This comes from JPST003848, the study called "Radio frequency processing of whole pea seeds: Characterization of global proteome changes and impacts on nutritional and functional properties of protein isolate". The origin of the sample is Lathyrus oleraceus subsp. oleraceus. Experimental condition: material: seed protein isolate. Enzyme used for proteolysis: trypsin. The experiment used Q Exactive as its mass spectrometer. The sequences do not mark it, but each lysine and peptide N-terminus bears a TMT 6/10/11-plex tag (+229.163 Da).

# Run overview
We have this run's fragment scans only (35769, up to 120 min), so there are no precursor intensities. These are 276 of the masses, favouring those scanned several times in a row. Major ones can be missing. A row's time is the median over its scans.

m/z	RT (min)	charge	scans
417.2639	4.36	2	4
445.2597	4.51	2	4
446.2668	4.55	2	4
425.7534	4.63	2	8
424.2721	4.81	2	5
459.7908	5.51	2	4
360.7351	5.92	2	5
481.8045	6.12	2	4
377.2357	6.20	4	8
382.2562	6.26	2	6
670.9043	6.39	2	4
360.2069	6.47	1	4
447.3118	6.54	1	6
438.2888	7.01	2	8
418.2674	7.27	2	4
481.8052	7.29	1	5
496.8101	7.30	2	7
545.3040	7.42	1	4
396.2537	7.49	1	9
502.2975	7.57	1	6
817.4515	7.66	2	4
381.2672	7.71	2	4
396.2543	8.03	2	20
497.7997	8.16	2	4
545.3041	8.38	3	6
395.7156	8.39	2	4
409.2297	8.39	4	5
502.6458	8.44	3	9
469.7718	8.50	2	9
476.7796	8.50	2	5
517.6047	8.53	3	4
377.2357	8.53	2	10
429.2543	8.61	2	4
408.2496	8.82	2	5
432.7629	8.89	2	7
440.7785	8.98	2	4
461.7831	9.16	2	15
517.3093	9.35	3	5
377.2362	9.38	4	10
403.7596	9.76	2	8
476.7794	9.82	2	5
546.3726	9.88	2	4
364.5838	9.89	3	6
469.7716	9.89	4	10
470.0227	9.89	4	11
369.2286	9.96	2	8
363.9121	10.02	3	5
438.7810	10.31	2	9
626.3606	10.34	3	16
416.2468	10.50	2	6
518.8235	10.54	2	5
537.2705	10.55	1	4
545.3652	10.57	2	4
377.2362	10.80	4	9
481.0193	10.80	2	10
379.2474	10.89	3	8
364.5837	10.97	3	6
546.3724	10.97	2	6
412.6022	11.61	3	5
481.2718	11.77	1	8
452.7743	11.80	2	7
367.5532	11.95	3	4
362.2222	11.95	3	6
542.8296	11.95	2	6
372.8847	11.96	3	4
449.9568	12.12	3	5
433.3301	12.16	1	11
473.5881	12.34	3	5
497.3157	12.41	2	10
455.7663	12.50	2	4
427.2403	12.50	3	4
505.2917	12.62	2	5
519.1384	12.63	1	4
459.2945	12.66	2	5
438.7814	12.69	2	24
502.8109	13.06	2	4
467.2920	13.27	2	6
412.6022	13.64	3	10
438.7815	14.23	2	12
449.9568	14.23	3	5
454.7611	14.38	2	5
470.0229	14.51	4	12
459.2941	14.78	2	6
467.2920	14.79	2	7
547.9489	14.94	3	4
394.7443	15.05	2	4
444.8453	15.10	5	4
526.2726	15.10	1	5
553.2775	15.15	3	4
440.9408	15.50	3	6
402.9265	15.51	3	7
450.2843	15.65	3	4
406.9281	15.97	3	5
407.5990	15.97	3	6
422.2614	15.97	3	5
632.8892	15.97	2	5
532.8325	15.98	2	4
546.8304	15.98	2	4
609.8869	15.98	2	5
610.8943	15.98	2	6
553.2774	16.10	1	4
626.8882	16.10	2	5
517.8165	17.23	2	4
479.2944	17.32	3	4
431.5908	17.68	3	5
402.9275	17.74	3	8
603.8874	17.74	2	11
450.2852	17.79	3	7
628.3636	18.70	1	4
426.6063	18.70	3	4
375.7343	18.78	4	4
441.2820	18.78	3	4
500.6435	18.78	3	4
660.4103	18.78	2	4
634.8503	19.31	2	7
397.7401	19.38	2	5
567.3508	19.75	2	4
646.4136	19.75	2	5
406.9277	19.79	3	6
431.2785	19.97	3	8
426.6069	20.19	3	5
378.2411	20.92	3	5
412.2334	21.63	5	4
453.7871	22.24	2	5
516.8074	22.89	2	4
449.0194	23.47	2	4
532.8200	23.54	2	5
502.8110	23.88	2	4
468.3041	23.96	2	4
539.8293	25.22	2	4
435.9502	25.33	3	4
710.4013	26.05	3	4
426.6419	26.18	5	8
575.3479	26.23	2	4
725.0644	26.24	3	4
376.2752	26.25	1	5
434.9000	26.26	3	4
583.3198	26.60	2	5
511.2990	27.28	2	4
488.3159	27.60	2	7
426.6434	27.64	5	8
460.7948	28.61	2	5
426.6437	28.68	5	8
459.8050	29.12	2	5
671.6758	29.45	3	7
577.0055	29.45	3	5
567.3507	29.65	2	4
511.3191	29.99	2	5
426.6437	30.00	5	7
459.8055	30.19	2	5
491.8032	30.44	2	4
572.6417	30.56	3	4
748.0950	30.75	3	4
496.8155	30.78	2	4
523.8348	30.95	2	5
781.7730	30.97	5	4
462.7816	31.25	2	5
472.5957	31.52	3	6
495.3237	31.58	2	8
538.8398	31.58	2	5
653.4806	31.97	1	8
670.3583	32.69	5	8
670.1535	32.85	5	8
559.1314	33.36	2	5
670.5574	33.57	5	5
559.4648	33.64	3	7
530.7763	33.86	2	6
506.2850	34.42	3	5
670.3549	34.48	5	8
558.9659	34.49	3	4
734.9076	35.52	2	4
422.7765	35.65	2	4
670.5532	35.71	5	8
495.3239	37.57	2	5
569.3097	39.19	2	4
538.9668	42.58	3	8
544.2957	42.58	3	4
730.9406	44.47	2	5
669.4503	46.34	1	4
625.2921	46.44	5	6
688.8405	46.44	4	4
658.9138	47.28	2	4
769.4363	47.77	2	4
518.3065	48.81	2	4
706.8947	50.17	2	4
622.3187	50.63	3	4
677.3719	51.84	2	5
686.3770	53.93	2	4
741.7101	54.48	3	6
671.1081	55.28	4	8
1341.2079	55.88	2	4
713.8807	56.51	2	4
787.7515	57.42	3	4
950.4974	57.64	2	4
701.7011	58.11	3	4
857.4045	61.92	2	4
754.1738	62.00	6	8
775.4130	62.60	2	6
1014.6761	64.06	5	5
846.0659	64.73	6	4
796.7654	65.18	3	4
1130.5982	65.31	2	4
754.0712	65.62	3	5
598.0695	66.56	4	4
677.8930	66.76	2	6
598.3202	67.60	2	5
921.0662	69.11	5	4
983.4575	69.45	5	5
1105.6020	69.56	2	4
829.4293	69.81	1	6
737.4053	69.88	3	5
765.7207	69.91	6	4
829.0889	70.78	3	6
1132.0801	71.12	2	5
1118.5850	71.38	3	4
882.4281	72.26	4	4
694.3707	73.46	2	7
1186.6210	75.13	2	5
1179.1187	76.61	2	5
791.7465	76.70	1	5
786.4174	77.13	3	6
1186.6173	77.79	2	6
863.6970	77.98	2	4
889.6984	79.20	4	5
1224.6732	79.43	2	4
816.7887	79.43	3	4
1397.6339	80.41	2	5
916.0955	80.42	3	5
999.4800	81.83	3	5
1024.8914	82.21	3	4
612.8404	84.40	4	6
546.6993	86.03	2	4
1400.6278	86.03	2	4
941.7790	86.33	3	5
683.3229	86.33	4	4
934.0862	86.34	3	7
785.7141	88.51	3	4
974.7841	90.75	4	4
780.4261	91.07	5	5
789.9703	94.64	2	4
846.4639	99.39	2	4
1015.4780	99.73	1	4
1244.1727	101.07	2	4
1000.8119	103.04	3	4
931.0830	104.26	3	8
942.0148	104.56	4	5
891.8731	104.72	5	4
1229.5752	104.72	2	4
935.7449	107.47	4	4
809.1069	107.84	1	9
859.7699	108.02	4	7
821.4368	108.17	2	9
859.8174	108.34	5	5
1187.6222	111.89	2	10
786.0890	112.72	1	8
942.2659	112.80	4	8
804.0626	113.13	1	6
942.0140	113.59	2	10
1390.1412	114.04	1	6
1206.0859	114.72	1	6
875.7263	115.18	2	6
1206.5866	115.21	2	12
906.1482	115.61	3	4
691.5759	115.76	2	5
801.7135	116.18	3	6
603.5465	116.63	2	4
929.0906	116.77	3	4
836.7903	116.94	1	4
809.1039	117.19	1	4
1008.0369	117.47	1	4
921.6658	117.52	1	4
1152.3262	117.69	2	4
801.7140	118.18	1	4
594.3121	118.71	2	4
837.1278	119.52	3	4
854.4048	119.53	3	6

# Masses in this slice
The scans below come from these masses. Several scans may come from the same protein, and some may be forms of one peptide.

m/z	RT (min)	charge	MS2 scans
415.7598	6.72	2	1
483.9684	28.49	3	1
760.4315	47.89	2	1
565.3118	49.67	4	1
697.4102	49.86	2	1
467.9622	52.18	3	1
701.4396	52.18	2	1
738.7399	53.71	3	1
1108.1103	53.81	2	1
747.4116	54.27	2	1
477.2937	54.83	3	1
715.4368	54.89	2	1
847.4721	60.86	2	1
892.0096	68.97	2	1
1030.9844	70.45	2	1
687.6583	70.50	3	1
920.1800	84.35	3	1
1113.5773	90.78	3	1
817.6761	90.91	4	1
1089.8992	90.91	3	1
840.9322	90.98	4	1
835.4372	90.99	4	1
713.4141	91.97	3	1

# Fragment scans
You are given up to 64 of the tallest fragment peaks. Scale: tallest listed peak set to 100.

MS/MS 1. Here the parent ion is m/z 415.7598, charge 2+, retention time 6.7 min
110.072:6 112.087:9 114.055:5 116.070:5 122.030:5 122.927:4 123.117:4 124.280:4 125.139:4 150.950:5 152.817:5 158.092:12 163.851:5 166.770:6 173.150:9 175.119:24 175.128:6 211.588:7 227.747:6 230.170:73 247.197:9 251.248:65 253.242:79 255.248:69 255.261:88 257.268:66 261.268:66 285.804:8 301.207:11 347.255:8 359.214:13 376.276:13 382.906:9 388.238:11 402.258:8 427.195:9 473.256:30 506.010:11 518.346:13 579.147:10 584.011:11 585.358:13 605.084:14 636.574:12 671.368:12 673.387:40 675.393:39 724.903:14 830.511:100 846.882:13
Possible peptides:
1) AAAAAAR: 35%
2) other: 65%
Peaks accounted for: 112.09 imm. R-NH3, 158.09 y1-NH3, 175.12 y1, 230.17 cleaved tag, 301.21 b1, 585.36 b5

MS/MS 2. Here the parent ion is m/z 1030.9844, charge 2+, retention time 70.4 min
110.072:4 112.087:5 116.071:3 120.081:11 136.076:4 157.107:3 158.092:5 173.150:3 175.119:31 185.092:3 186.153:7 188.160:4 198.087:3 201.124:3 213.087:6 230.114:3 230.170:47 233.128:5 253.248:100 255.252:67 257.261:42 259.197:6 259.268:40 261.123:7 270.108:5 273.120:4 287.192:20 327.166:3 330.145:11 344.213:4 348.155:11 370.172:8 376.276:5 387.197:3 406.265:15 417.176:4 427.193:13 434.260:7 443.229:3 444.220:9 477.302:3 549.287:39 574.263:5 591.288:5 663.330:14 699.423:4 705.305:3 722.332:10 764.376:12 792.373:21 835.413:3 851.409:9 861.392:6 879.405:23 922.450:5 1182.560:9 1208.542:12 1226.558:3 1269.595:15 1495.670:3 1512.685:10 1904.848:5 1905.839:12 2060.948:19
Possible peptides:
1) GFDNESPYSIMFGPDR: 99%
Peaks accounted for: 112.09 imm. R-NH3, 120.08 imm. F, 136.08 imm. Y, 157.11 y1-H2O, 158.09 y1-NH3, 175.12 y1, 185.09 int SP, 201.12 int SI, 213.09 int PD, 230.17 cleaved tag, 233.13 int PY-CO, 259.20 a1, 261.12 int PY, 270.11 int GPD, 273.12 y2-NH3, 287.19 b1, 330.15 int SPY-H2O, 348.16 int SPY, 370.17 y3-NH3, 387.20 y3, 406.27 a2, 417.18 int FGPD, 427.19 y4-NH3, 434.26 b2, 444.22 y4, 549.29 b3, 574.26 y5-NH3, 591.29 y5, 663.33 b4, 705.31 y6-NH3, 722.33 y6, 764.38 a5, 792.37 b5, 835.41 y7, 851.41 a6, 861.39 b6-H2O, 879.41 b6, 922.45 y8, 1182.56 y10, 1208.54 b9-H2O, 1226.56 b9, 1269.60 y11, 1512.69 y13, 2060.95 prec

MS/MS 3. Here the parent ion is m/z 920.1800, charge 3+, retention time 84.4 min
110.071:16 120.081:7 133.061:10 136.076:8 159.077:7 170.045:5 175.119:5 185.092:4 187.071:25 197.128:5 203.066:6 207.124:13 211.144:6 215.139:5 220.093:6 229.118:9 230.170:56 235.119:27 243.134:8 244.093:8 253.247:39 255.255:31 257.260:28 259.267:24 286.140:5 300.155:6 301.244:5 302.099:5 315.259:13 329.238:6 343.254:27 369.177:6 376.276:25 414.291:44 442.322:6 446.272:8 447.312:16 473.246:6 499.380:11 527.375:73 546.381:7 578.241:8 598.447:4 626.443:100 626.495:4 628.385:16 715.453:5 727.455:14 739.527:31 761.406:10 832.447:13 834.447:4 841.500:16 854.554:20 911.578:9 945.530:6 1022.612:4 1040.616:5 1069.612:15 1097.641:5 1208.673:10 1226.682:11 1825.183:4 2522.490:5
Possible peptides:
1) VIADVNIDVESAEIDTEGLVAK: 90%
Peaks accounted for: 230.17 cleaved tag, 301.24 a1, 329.24 b1, 376.28 y1, 442.32 b2, 447.31 y2, 546.38 y3, 628.39 b4, 727.46 b5, 841.50 b6, 1069.61 b8

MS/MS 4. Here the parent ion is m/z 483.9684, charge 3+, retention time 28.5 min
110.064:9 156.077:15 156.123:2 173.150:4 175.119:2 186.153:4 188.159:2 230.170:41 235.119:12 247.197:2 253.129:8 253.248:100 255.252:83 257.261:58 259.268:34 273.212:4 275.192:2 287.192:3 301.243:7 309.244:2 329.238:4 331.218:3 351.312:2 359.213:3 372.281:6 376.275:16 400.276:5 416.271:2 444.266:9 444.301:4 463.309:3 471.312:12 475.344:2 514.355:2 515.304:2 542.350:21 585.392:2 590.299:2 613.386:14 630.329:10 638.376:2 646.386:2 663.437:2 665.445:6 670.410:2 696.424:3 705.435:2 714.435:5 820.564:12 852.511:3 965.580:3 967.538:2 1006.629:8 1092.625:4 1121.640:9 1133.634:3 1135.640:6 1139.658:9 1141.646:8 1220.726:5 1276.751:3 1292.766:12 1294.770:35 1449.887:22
Possible peptides:
1) VDADSKK: 90%
Peaks accounted for: 230.17 cleaved tag, 301.24 a1, 329.24 b1, 376.28 y1, 416.27 a2, 444.27 b2, 515.30 b3, 630.33 b4, 820.56 y3, 1006.63 y5, 1449.89 prec

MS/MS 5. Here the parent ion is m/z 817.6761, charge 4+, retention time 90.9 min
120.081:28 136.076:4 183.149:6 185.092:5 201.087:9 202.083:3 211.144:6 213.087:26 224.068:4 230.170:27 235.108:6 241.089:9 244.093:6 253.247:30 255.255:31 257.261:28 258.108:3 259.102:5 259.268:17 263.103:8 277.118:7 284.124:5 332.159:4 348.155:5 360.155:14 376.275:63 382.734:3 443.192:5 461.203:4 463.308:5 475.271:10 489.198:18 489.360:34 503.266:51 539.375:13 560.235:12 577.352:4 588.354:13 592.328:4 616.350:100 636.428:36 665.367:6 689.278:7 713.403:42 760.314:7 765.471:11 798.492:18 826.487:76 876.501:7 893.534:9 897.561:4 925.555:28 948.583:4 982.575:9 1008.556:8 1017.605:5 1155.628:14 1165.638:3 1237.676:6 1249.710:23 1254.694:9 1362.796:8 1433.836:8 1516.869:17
Possible peptides:
1) SGELPLVGNSAPDFEAEAVFDQEFIK: 99%
Peaks accounted for: 120.08 imm. F, 183.15 int LP-CO, 185.09 int PD-CO, 201.09 int EA, 202.08 int NS, 211.14 int LP, 213.09 int PD, 230.17 cleaved tag, 235.11 int DF-CO, 244.09 int DQ, 258.11 int QE, 259.10 int GNS, 263.10 int DF, 277.12 int FE, 284.12 int APD, 348.16 int FEA, 360.16 int PDF, 376.28 y1, 475.27 a3, 489.20 int PDFE, 489.36 y2, 503.27 b3, 560.24 int PDFEA, 588.35 a4, 616.35 b4, 636.43 y3, 689.28 int PDFEAE, 713.40 b5, 765.47 y4, 798.49 a6, 826.49 b6, 876.50 y5-NH3, 893.53 y5, 897.56 a7, 925.56 b7, 982.58 b8, 1008.56 y6, 1155.63 y7, 1165.64 b10-H2O, 1254.69 b11

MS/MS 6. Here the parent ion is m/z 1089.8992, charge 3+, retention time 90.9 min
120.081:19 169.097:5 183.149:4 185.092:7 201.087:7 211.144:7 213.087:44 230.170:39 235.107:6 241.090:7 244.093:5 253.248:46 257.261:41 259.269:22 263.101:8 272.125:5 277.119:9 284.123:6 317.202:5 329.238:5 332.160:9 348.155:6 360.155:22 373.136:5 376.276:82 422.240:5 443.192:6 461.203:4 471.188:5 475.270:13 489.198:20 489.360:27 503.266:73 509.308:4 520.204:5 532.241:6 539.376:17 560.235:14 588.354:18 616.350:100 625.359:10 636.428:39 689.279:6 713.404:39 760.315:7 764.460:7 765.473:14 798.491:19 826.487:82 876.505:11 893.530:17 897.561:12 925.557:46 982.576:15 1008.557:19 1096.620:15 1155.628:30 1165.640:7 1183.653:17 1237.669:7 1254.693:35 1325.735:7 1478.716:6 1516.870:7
Same neutral mass as scan 5, at another charge and at about the same time. Shared peaks include scan 5's b11, y1, y2, y3, y4, y5, y6 and y7.
Possible peptides:
1) SGELPLVGNSAPDFEAEAVFDQEFIK: 99%
Peaks accounted for: 120.08 imm. F, 169.10 int AP, 183.15 int LP-CO, 185.09 int PD-CO, 201.09 int EA, 211.14 int LP, 213.09 int PD, 230.17 cleaved tag, 235.11 int DF-CO, 244.09 int DQ, 263.10 int DF, 272.13 int AEA, 277.12 int FE, 284.12 int APD, 317.20 b1, 348.16 int FEA, 360.16 int PDF, 373.14 int DQE, 376.28 y1, 475.27 a3, 489.20 int PDFE, 489.36 y2, 503.27 b3, 520.20 int FDQE, 560.24 int PDFEA, 588.35 a4, 616.35 b4, 636.43 y3, 689.28 int PDFEAE, 713.40 b5, 765.47 y4, 798.49 a6, 826.49 b6, 876.51 y5-NH3, 893.53 y5, 897.56 a7, 925.56 b7, 982.58 b8, 1008.56 y6, 1096.62 b9, 1155.63 y7, 1165.64 b10-H2O, 1183.65 b10, 1237.67 b11-NH3, 1254.69 b11, 1325.74 y9

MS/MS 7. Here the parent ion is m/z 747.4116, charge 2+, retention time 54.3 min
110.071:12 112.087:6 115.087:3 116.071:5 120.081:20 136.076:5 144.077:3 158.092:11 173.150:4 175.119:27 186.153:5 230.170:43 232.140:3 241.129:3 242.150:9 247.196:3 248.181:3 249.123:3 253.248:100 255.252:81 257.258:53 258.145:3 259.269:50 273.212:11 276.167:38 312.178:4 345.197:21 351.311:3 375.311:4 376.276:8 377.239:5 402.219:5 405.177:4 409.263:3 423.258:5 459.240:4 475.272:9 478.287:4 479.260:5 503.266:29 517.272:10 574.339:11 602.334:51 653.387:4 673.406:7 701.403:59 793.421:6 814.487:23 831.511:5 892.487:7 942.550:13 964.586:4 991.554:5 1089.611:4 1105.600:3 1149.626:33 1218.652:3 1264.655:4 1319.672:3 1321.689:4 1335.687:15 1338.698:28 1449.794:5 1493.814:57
Possible peptides:
1) DGTVVLQFETR: 99%
Peaks accounted for: 112.09 imm. R-NH3, 120.08 imm. F, 158.09 y1-NH3, 175.12 y1, 230.17 cleaved tag, 258.15 int GTV, 276.17 y2, 345.20 b1, 402.22 b2, 405.18 int QFE, 475.27 a3, 503.27 b3, 574.34 a4, 602.33 b4, 673.41 a5, 701.40 b5, 793.42 y6, 814.49 b6, 892.49 y7, 942.55 b7, 991.55 y8, 1089.61 b8, 1149.63 y10, 1218.65 b9, 1493.81 prec

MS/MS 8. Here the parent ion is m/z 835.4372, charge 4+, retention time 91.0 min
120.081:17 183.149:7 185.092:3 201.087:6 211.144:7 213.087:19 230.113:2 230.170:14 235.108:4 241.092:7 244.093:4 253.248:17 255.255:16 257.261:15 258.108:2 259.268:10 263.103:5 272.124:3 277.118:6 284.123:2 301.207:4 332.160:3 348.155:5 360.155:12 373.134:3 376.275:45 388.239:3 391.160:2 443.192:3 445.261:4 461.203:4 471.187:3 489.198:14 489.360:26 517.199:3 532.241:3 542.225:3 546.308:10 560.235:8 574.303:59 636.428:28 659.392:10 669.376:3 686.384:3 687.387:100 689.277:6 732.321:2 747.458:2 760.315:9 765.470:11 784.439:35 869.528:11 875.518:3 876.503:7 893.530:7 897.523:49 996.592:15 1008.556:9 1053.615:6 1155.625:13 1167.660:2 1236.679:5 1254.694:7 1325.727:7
Against scan 6, this peptide measures about 71.04 Da heavier. The peaks in common include that scan's y1, y2, y3, y4, y5, y6 and y7. Shifted by that mass: scan 6's b1 to 388.24 (b2 here), b3 to 574.30 (b4 here), b4 to 687.39 (b5 here), b5 to 784.44 (b6 here), b6 to 897.52 (b7 here).
Possible peptides:
1) ASGELPLVGNSAPDFEAEAVFDQEFIK: 99%
Peaks accounted for: 120.08 imm. F, 183.15 int LP-CO, 185.09 int PD-CO, 201.09 int EA, 211.14 int LP, 213.09 int PD, 230.11 int QE-CO, 230.17 cleaved tag, 235.11 int DF-CO, 244.09 int DQ, 258.11 int QE, 263.10 int DF, 272.12 int AEA, 277.12 int FE, 284.12 int APD, 301.21 b1, 348.16 int FEA, 360.16 int PDF, 373.13 int DQE, 376.28 y1, 388.24 b2, 391.16 int FDQ, 445.26 b3, 489.20 int PDFE, 489.36 y2, 546.31 a4, 560.24 int PDFEA, 574.30 b4, 636.43 y3, 659.39 a5, 669.38 b5-H2O, 687.39 b5, 689.28 int PDFEAE, 747.46 y4-H2O, 765.47 y4, 784.44 b6, 869.53 a7, 875.52 y5-H2O, 876.50 y5-NH3, 893.53 y5, 897.52 b7, 996.59 b8, 1008.56 y6, 1053.62 b9, 1155.63 y7, 1167.66 b10, 1236.68 b11-H2O, 1254.69 b11, 1325.73 b12

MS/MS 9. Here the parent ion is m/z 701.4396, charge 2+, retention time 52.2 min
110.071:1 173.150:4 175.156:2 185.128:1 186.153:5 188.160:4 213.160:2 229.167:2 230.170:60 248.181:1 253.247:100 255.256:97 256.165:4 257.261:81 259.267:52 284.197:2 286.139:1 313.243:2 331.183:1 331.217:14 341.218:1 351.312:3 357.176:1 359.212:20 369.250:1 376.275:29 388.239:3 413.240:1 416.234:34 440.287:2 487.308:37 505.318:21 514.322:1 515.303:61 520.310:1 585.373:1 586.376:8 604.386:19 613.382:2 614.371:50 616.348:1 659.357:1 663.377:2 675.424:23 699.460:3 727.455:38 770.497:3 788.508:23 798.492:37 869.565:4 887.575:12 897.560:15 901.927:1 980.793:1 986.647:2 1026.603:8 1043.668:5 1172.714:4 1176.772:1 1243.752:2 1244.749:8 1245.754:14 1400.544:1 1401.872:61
Possible peptides:
1) EGVVLAVEK: 99%
Peaks accounted for: 185.13 int LA, 213.16 int VL, 230.17 cleaved tag, 256.17 int GVV, 284.20 int VLA, 331.22 a1, 359.21 b1, 369.25 int GVVL, 376.28 y1, 388.24 a2, 413.24 int LAVE, 416.23 b2, 487.31 a3, 505.32 y2, 515.30 b3, 586.38 y3-H2O, 604.39 y3, 614.37 b4, 675.42 y4, 699.46 a5, 727.46 b5, 770.50 y5-H2O, 788.51 y5, 798.49 b6, 869.57 y6-H2O, 887.58 y6, 897.56 b7, 986.65 y7, 1026.60 b8, 1043.67 y8, 1401.87 prec

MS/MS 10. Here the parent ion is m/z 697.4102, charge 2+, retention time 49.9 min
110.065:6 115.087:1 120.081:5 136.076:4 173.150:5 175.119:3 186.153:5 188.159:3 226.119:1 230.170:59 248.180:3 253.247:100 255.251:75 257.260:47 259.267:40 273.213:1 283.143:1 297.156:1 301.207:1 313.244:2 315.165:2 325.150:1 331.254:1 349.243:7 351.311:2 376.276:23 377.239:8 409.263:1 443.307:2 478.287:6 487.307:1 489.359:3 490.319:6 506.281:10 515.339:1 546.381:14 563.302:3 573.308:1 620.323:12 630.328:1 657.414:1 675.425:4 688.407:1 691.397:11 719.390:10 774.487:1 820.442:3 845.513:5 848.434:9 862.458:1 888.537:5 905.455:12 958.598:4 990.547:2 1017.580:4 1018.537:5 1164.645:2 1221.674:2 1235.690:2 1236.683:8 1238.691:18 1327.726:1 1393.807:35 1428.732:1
Possible peptides:
1) FEGGVEGIK: 99%
Peaks accounted for: 120.08 imm. F, 230.17 cleaved tag, 349.24 a1, 376.28 y1, 377.24 b1, 478.29 a2, 489.36 y2, 506.28 b2, 546.38 y3, 563.30 b3, 620.32 b4, 657.41 y4-H2O, 675.43 y4, 688.41 prec-H2O(2+), 691.40 a5, 719.39 b5, 774.49 y5, 820.44 a6, 848.43 b6, 888.54 y7, 905.46 b7, 990.55 a8, 1017.58 y8, 1018.54 b8, 1393.81 prec

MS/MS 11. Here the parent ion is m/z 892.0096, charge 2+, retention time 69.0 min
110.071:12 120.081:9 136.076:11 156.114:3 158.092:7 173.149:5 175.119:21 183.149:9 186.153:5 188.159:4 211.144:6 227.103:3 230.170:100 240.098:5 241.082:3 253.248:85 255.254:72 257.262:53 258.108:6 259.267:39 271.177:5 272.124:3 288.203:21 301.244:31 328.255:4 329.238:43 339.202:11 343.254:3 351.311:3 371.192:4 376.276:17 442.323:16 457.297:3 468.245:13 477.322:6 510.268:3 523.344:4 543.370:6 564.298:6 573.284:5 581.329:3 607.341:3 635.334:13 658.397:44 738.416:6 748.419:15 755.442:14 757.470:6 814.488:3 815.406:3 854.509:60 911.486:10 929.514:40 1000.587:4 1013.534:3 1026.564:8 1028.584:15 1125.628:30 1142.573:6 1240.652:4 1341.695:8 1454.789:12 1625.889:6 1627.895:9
Possible peptides:
1) VLTDVGDVPIQELR: 99%
Peaks accounted for: 158.09 y1-NH3, 175.12 y1, 183.15 int PI-CO, 211.14 int PI, 230.17 cleaved tag, 240.10 int QE-H2O, 258.11 int QE, 271.18 y2-NH3, 272.12 int DVG, 288.20 y2, 301.24 a1, 329.24 b1, 339.20 int PIQ, 371.19 int IQE, 442.32 b2, 468.25 int PIQE, 543.37 b3, 581.33 int PIQEL, 658.40 b4, 738.42 y6-NH3, 755.44 y6, 757.47 b5, 814.49 b6, 854.51 y7, 929.51 b7, 1000.59 a8, 1026.56 y9, 1028.58 b8, 1125.63 b9, 1240.65 y11, 1341.70 y12, 1454.79 y13

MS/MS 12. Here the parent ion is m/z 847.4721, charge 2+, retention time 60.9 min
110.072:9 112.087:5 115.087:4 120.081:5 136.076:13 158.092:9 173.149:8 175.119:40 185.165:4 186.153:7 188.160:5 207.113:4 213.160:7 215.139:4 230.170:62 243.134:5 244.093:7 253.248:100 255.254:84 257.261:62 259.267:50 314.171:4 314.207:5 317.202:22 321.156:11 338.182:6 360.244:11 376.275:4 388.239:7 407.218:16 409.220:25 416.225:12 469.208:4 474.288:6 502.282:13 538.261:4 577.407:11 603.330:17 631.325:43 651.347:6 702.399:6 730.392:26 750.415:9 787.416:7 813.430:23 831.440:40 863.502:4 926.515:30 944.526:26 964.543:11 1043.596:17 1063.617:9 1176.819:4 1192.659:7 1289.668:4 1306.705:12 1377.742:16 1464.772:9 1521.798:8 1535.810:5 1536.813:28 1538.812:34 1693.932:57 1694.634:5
Possible peptides:
1) SANEVTIVIEAYR: 99%
Peaks accounted for: 112.09 imm. R-NH3, 136.08 imm. Y, 158.09 y1-NH3, 175.12 y1, 185.17 int IV-CO, 213.16 int IV, 215.14 int TI, 230.17 cleaved tag, 243.13 int IE, 244.09 int NE, 314.17 int IEA, 314.21 int VTI, 317.20 b1, 321.16 y2-NH3, 338.18 y2, 360.24 a2, 388.24 b2, 409.22 y3, 474.29 a3, 502.28 b3, 538.26 y4, 603.33 a4, 631.33 b4, 651.35 y5, 702.40 a5, 730.39 b5, 750.42 y6, 813.43 b6-H2O, 831.44 b6, 863.50 y7, 926.52 b7-H2O, 944.53 b7, 964.54 y8, 1043.60 b8, 1063.62 y9, 1192.66 y10, 1289.67 y11-NH3, 1306.71 y11, 1377.74 y12, 1693.93 prec

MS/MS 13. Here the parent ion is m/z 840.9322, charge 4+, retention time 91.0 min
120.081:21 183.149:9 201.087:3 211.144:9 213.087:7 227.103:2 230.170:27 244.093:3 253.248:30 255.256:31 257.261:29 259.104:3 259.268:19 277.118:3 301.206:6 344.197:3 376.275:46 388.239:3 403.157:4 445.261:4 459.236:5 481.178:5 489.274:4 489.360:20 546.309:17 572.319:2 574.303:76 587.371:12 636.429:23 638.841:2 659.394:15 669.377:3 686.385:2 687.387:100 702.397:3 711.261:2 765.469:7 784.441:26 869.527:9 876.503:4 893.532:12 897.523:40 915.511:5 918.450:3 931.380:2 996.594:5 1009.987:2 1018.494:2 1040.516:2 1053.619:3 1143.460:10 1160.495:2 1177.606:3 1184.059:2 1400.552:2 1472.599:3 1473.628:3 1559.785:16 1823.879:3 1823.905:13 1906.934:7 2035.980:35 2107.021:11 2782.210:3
Compared with scan 8, the neutral mass is about 21.98 Da heavier. Shared peaks include that scan's b7, b8, b9, y1, y2, y3, y4 and y5.
Possible peptides:
1) ASGELPLVGNSAPDFEAEAVFDQEFIK with a sodium ion in place of a proton (+21.982 Da) (unlocalised): 90%
Peaks accounted for: 120.08 imm. F, 183.15 int LP-CO, 201.09 int EA, 211.14 int LP, 230.17 cleaved tag, 244.09 int DQ, 259.10 int GNS, 277.12 int FE, 301.21 b1, 376.28 y1, 388.24 b2, 445.26 b3, 489.36 y2, 546.31 a4, 574.30 b4, 636.43 y3, 659.39 a5, 669.38 b5-H2O, 687.39 b5, 711.26 int PD[Cation:Na]FEAE, 765.47 y4, 784.44 b6, 869.53 a7, 876.50 y5-NH3, 893.53 y5, 897.52 b7, 996.59 b8, 1009.99 y15-NH3(2+), 1018.49 y15(2+), 1053.62 b9, 1559.79 b14, 1906.93 b17, 2035.98 b18, 2107.02 b19

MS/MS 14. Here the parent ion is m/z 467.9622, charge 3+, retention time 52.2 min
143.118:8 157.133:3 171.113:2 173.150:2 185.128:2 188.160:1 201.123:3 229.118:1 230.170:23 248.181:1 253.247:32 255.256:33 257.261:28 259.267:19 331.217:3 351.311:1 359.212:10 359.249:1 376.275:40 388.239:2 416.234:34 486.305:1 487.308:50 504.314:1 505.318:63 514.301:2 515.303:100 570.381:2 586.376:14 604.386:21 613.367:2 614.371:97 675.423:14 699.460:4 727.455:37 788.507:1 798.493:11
Same neutral mass as scan 9, in a different charge state and at about the same time. Shared peaks include that scan's b4, b5, b6, y1, y2, y3, y4 and y5.
Possible peptides:
1) EGVVLAVEK: 99%
Peaks accounted for: 143.12 int AV-CO, 157.13 int LA-CO, 171.11 int AV, 185.13 int LA, 201.12 int VE-CO, 229.12 int VE, 230.17 cleaved tag, 331.22 a1, 359.21 b1, 359.25 y1-NH3, 376.28 y1, 388.24 a2, 416.23 b2, 487.31 a3, 505.32 y2, 515.30 b3, 586.38 y3-H2O, 604.39 y3, 614.37 b4, 675.42 y4, 699.46 a5, 727.46 b5, 788.51 y5, 798.49 b6

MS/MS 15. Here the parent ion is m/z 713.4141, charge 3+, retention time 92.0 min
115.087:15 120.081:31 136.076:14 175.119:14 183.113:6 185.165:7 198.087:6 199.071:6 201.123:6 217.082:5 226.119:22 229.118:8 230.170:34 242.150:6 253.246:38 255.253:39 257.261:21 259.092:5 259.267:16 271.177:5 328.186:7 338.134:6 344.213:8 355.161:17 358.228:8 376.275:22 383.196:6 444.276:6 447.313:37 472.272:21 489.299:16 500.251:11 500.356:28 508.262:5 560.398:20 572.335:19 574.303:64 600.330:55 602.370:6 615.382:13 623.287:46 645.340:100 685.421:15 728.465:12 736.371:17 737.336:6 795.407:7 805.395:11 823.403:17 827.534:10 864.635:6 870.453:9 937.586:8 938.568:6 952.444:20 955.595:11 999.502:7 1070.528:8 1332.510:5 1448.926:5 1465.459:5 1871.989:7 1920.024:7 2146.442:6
Possible peptides:
1) QTDAPQEALQVLDIVLR: 90%
Peaks accounted for: 175.12 y1, 230.17 cleaved tag, 271.18 y2-NH3, 328.19 int VLD, 355.16 int PQE, 358.23 b1, 500.36 y4, 574.30 b3, 615.38 y5, 645.34 b4, 728.47 y6, 827.53 y7, 870.45 b6, 937.59 y8-H2O, 938.57 y8-NH3, 955.60 y8, 999.50 b7, 1070.53 b8

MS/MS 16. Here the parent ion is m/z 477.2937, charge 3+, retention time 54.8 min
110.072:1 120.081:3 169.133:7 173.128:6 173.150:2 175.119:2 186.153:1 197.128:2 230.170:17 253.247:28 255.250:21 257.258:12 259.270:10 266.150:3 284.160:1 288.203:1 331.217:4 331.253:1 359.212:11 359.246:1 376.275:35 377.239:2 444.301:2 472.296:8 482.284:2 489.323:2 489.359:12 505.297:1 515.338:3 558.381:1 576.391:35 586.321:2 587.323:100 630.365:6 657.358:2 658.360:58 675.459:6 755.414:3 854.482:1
Possible peptides:
1) ELDAPVSLK: 99%
Peaks accounted for: 169.13 int PV-CO, 197.13 int PV, 230.17 cleaved tag, 266.15 int PVS-H2O, 284.16 int PVS, 331.22 a1, 359.21 b1, 359.25 y1-NH3, 376.28 y1, 444.30 a2, 472.30 b2, 489.36 y2, 558.38 y3-H2O, 576.39 y3, 587.32 b3, 630.37 a4, 658.36 b4, 675.46 y4, 755.41 b5, 854.48 b6

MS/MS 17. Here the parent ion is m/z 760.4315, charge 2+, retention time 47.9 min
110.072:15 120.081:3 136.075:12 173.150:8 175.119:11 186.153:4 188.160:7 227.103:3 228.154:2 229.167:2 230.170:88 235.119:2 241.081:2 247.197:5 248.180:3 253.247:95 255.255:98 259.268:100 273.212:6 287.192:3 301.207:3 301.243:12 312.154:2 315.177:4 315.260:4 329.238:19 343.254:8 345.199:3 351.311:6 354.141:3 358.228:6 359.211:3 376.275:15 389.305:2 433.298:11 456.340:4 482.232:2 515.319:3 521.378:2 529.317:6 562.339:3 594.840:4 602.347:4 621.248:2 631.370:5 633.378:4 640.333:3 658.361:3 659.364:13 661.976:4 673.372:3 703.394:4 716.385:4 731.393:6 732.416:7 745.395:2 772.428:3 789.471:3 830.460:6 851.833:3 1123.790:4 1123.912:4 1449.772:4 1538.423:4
Possible peptides:
1) VWSEVQEGK: 90%
Peaks accounted for: 230.17 cleaved tag, 301.24 a1, 329.24 b1, 376.28 y1, 433.30 y2, 515.32 b2, 562.34 y3, 602.35 b3, 673.37 y4-NH3, 703.39 a4, 731.39 b4, 789.47 y5, 830.46 b5

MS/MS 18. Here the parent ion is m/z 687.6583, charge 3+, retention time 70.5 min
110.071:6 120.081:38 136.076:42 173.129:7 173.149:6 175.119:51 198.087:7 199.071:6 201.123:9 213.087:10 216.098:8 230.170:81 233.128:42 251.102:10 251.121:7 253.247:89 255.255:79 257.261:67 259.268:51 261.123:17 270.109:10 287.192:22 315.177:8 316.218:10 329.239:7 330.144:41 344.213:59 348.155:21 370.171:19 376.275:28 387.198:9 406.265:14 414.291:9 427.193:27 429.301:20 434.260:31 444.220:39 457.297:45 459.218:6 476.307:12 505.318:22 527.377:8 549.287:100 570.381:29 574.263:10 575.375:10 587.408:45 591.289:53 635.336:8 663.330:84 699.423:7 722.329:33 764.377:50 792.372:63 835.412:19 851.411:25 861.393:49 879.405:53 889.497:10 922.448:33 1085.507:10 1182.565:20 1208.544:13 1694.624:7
The same neutral mass as scan 2, in a different charge state and at about the same time. The peaks in common include scan 2's y1, y3, y4, y5, y6, y7, y8 and y10.
Possible peptides:
1) GFDNESPYSIMFGPDR: 99%
Peaks accounted for: 120.08 imm. F, 136.08 imm. Y, 173.13 int SI-CO, 175.12 y1, 201.12 int SI, 213.09 int PD, 230.17 cleaved tag, 233.13 int PY-CO, 251.10 int YS, 261.12 int PY, 270.11 int GPD, 287.19 b1, 330.14 int SPY-H2O, 348.16 int SPY, 370.17 y3-NH3, 387.20 y3, 406.27 a2, 427.19 y4-NH3, 434.26 b2, 444.22 y4, 549.29 b3, 574.26 y5-NH3, 591.29 y5, 635.34 a4, 663.33 b4, 722.33 y6, 764.38 a5, 792.37 b5, 835.41 y7, 851.41 a6, 861.39 b6-H2O, 879.41 b6, 922.45 y8, 1085.51 y9, 1182.57 y10, 1208.54 b9-H2O

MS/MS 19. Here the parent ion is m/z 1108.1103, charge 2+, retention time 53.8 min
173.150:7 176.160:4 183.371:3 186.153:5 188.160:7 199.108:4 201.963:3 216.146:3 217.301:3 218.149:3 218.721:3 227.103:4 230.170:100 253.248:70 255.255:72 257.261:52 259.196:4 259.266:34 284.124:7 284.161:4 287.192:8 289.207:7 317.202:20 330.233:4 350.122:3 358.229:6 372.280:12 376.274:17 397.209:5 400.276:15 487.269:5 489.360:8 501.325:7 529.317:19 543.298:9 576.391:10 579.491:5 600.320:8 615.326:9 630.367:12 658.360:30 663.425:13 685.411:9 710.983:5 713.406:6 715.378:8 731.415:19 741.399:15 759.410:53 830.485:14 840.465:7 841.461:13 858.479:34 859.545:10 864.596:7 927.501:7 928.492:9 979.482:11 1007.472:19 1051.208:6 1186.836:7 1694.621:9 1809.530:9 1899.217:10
Possible peptides:
1) SPEGLQSPESNPVSSLK via the M+1 peak: 90%
Peaks accounted for: 230.17 cleaved tag, 289.21 a1, 317.20 b1, 376.27 y1, 489.36 y2, 543.30 b3, 576.39 y3, 600.32 b4, 663.43 y4, 685.41 a5, 713.41 b5, 841.46 b6, 859.55 y6, 928.49 b7

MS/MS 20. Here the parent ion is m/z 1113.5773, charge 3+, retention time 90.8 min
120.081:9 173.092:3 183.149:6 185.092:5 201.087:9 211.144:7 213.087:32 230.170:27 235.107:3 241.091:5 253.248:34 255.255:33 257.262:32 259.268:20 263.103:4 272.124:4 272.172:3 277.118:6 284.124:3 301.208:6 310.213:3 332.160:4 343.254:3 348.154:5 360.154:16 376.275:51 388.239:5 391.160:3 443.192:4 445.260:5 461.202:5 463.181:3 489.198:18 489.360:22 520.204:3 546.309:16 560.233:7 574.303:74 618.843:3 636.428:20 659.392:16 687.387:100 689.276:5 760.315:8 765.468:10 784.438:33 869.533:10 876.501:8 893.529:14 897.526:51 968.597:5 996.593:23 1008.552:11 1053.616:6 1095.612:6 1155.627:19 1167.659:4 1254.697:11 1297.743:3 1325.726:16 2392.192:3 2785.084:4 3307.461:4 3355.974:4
The same neutral mass as scan 8, at another charge and at about the same time. Recurring here: scan 8's b12, y1, y2, y3, y4, y5, y6 and y7.
Possible peptides:
1) ASGELPLVGNSAPDFEAEAVFDQEFIK: 99%
Peaks accounted for: 120.08 imm. F, 173.09 int EA-CO, 183.15 int LP-CO, 185.09 int PD-CO, 201.09 int EA, 211.14 int LP, 213.09 int PD, 230.17 cleaved tag, 235.11 int DF-CO, 263.10 int DF, 272.12 int AEA, 277.12 int FE, 284.12 int APD, 301.21 b1, 310.21 int PLV, 348.15 int FEA, 360.15 int PDF, 376.28 y1, 388.24 b2, 391.16 int FDQ, 445.26 b3, 463.18 int DFEA, 489.20 int PDFE, 489.36 y2, 520.20 int FDQE, 546.31 a4, 560.23 int PDFEA, 574.30 b4, 618.84 y8-H2O(2+), 636.43 y3, 659.39 a5, 687.39 b5, 689.28 int PDFEAE, 765.47 y4, 784.44 b6, 869.53 a7, 876.50 y5-NH3, 893.53 y5, 897.53 b7, 968.60 a8, 996.59 b8, 1008.55 y6, 1053.62 b9, 1155.63 y7, 1167.66 b10, 1254.70 b11, 1325.73 b12

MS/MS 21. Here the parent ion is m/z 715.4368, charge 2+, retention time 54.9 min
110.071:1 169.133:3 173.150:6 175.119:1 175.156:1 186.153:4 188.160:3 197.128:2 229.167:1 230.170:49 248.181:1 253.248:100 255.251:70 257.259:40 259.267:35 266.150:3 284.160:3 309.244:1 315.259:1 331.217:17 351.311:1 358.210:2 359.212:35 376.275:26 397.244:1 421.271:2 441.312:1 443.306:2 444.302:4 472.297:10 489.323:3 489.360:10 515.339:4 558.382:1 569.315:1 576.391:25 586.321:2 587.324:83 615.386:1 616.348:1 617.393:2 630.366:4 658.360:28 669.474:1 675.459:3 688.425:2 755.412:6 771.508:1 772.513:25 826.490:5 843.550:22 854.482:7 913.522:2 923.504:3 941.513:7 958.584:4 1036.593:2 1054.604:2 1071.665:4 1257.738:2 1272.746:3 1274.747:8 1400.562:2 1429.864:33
Same neutral mass as scan 16, in a different charge state and at about the same time. The peaks in common include scan 16's b3, b4, b5, b6, y1, y2, y3 and y4.
Possible peptides:
1) ELDAPVSLK: 99%
Peaks accounted for: 169.13 int PV-CO, 197.13 int PV, 230.17 cleaved tag, 266.15 int PVS-H2O, 284.16 int PVS, 331.22 a1, 359.21 b1, 376.28 y1, 397.24 int PVSL, 444.30 a2, 472.30 b2, 489.36 y2, 558.38 y3-H2O, 569.32 b3-H2O, 576.39 y3, 587.32 b3, 630.37 a4, 658.36 b4, 675.46 y4, 755.41 b5, 772.51 y5, 826.49 a6, 843.55 y6, 854.48 b6, 913.52 a7, 923.50 b7-H2O, 941.51 b7, 958.58 y7, 1036.59 b8-H2O, 1054.60 b8, 1071.67 y8, 1429.86 prec

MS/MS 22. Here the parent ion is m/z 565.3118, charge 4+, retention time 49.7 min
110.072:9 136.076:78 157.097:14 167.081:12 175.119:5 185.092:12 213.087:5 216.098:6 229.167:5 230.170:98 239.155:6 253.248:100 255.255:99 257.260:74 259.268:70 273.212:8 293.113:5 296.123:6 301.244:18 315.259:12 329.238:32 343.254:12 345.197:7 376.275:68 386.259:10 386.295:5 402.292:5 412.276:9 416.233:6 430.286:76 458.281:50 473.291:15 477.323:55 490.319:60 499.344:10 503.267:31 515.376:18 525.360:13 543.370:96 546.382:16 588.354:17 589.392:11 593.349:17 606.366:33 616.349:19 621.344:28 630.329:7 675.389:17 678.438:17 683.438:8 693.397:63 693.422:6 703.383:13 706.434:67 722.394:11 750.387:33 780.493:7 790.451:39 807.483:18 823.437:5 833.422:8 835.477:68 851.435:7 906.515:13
Possible peptides:
1) DASLYGLGENTQPHGIK: 90%
Peaks accounted for: 110.07 imm. H, 136.08 imm. Y, 230.17 cleaved tag, 345.20 b1, 376.28 y1, 416.23 b2, 503.27 b3, 546.38 y3, 588.35 a4, 616.35 b4, 683.44 y4, 703.38 y11-NH3(2+), 780.49 y5
Looks chimeric with: VTLYEAPSETK, charge 3, m/z 565.99; its peaks: 430.29 b2, 477.32 y2, 543.37 b3, 606.37 y3, 693.40 y4, 706.43 b4, 790.45 y5, 835.48 b5, 906.52 b6

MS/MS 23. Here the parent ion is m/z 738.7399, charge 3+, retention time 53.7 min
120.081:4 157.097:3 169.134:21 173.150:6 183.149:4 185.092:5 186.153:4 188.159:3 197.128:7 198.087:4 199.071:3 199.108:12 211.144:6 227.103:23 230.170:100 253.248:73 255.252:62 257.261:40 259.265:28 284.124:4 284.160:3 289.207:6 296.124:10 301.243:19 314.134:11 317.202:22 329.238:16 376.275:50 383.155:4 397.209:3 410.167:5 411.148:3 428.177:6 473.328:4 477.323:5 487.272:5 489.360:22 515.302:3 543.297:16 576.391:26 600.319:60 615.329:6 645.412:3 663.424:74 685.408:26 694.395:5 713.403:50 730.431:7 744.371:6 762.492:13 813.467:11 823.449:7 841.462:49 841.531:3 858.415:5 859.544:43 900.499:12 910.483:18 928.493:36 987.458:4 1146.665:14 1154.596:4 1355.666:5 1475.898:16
Possible peptides:
1) SPEGLQSPESNPVSSLK: 99%
Peaks accounted for: 157.10 int SP-CO, 169.13 int PV-CO, 185.09 int SP, 197.13 int PV, 199.11 int PE-CO, 227.10 int PE, 230.17 cleaved tag, 284.12 int PEG, 284.16 int PVS, 289.21 a1, 296.12 int SPE-H2O, 314.13 int SPE, 317.20 b1, 376.28 y1, 397.21 int PEGL, 428.18 int PESN, 489.36 y2, 515.30 a3, 543.30 b3, 576.39 y3, 600.32 b4, 645.41 y4-H2O, 663.42 y4, 685.41 a5, 713.40 b5, 762.49 y5, 813.47 a6, 823.45 b6-H2O, 841.46 b6, 841.53 y6-H2O, 859.54 y6, 900.50 a7, 910.48 b7-H2O, 928.49 b7, 1154.60 b9, 1355.67 b11

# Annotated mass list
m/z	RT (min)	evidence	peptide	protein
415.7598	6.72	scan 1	AAAAAAR (only a guess)	Calnexin homolog (O82709), if the peptide is right
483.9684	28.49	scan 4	VDADSKK	DUF3700 domain-containing protein (A0A9D5A732)
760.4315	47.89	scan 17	VWSEVQEGK	NAD(P)H-dependent D-xylose reductase (XR) (A0A9D4YCJ8)
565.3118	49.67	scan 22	DASLYGLGENTQPHGIK	NAD(P)H-dependent D-xylose reductase (XR) (A0A9D4YCJ8)
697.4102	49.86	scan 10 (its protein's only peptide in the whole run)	FEGGVEGIK	L-cysteine desulfhydrase (A0A9D4XTW1) (rests on one peptide)
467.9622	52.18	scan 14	EGVVLAVEK	Proteasome subunit alpha type (A0A9D4WHI6)
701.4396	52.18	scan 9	EGVVLAVEK	Proteasome subunit alpha type (A0A9D4WHI6)
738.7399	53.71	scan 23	SPEGLQSPESNPVSSLK	DUF3700 domain-containing protein (A0A9D5A732)
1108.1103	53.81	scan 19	SPEGLQSPESNPVSSLK via the M+1 peak	DUF3700 domain-containing protein (A0A9D5A732)
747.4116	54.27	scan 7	DGTVVLQFETR	Calnexin homolog (O82709)
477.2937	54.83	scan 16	ELDAPVSLK	Calnexin homolog (O82709)
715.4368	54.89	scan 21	ELDAPVSLK	Calnexin homolog (O82709)
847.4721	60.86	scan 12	SANEVTIVIEAYR	DUF3700 domain-containing protein (A0A9D5A732)
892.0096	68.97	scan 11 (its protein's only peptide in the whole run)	VLTDVGDVPIQELR	arginase (A0A9D4VY69) (rests on one peptide)
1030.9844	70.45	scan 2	GFDNESPYSIMFGPDR	a variant or close relative of Calnexin homolog (O82709)
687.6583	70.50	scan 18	GFDNESPYSIMFGPDR	a variant or close relative of Calnexin homolog (O82709)
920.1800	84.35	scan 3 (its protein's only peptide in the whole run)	VIADVNIDVESAEIDTEGLVAK	ACT domain-containing protein ACR (A0A9D4WHK6) (rests on one peptide)
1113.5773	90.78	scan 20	ASGELPLVGNSAPDFEAEAVFDQEFIK	thioredoxin-dependent peroxiredoxin (A0A9D4XUG1)
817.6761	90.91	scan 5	SGELPLVGNSAPDFEAEAVFDQEFIK	thioredoxin-dependent peroxiredoxin (A0A9D4XUG1)
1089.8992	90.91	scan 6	SGELPLVGNSAPDFEAEAVFDQEFIK	thioredoxin-dependent peroxiredoxin (A0A9D4XUG1)
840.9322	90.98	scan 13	ASGELPLVGNSAPDFEAEAVFDQEFIK, carrying a sodium ion in place of a proton (+21.982 Da) at an undetermined site	thioredoxin-dependent peroxiredoxin (A0A9D4XUG1)
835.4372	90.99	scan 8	ASGELPLVGNSAPDFEAEAVFDQEFIK	thioredoxin-dependent peroxiredoxin (A0A9D4XUG1)
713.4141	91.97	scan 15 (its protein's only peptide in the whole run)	QTDAPQEALQVLDIVLR	Argonaute 1 (A0A9D5BKD1) (rests on one peptide)

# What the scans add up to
- Scans 2, 7, 16, 18 and 21: 3 peptides of Calnexin homolog (O82709) or of its close relatives. Scan 1 may belong here too.
- Scans 4, 12, 19 and 23: 3 peptides of DUF3700 domain-containing protein (KIW84_063299, A0A9D5A732). These scans cover residues 12-28, 98-110 and 226-232 of its 250 residues.
- Scans 5, 6, 8, 13 and 20: 2 peptides of thioredoxin-dependent peroxiredoxin (KIW84_031243, A0A9D4XUG1). These scans cover residues 66-92 of its 264 residues.
- Scans 17 and 22: 2 peptides of NAD(P)H-dependent D-xylose reductase (XR) (KIW84_022454, A0A9D4YCJ8). These scans cover residues 187-203 and 837-845 of its 928 residues.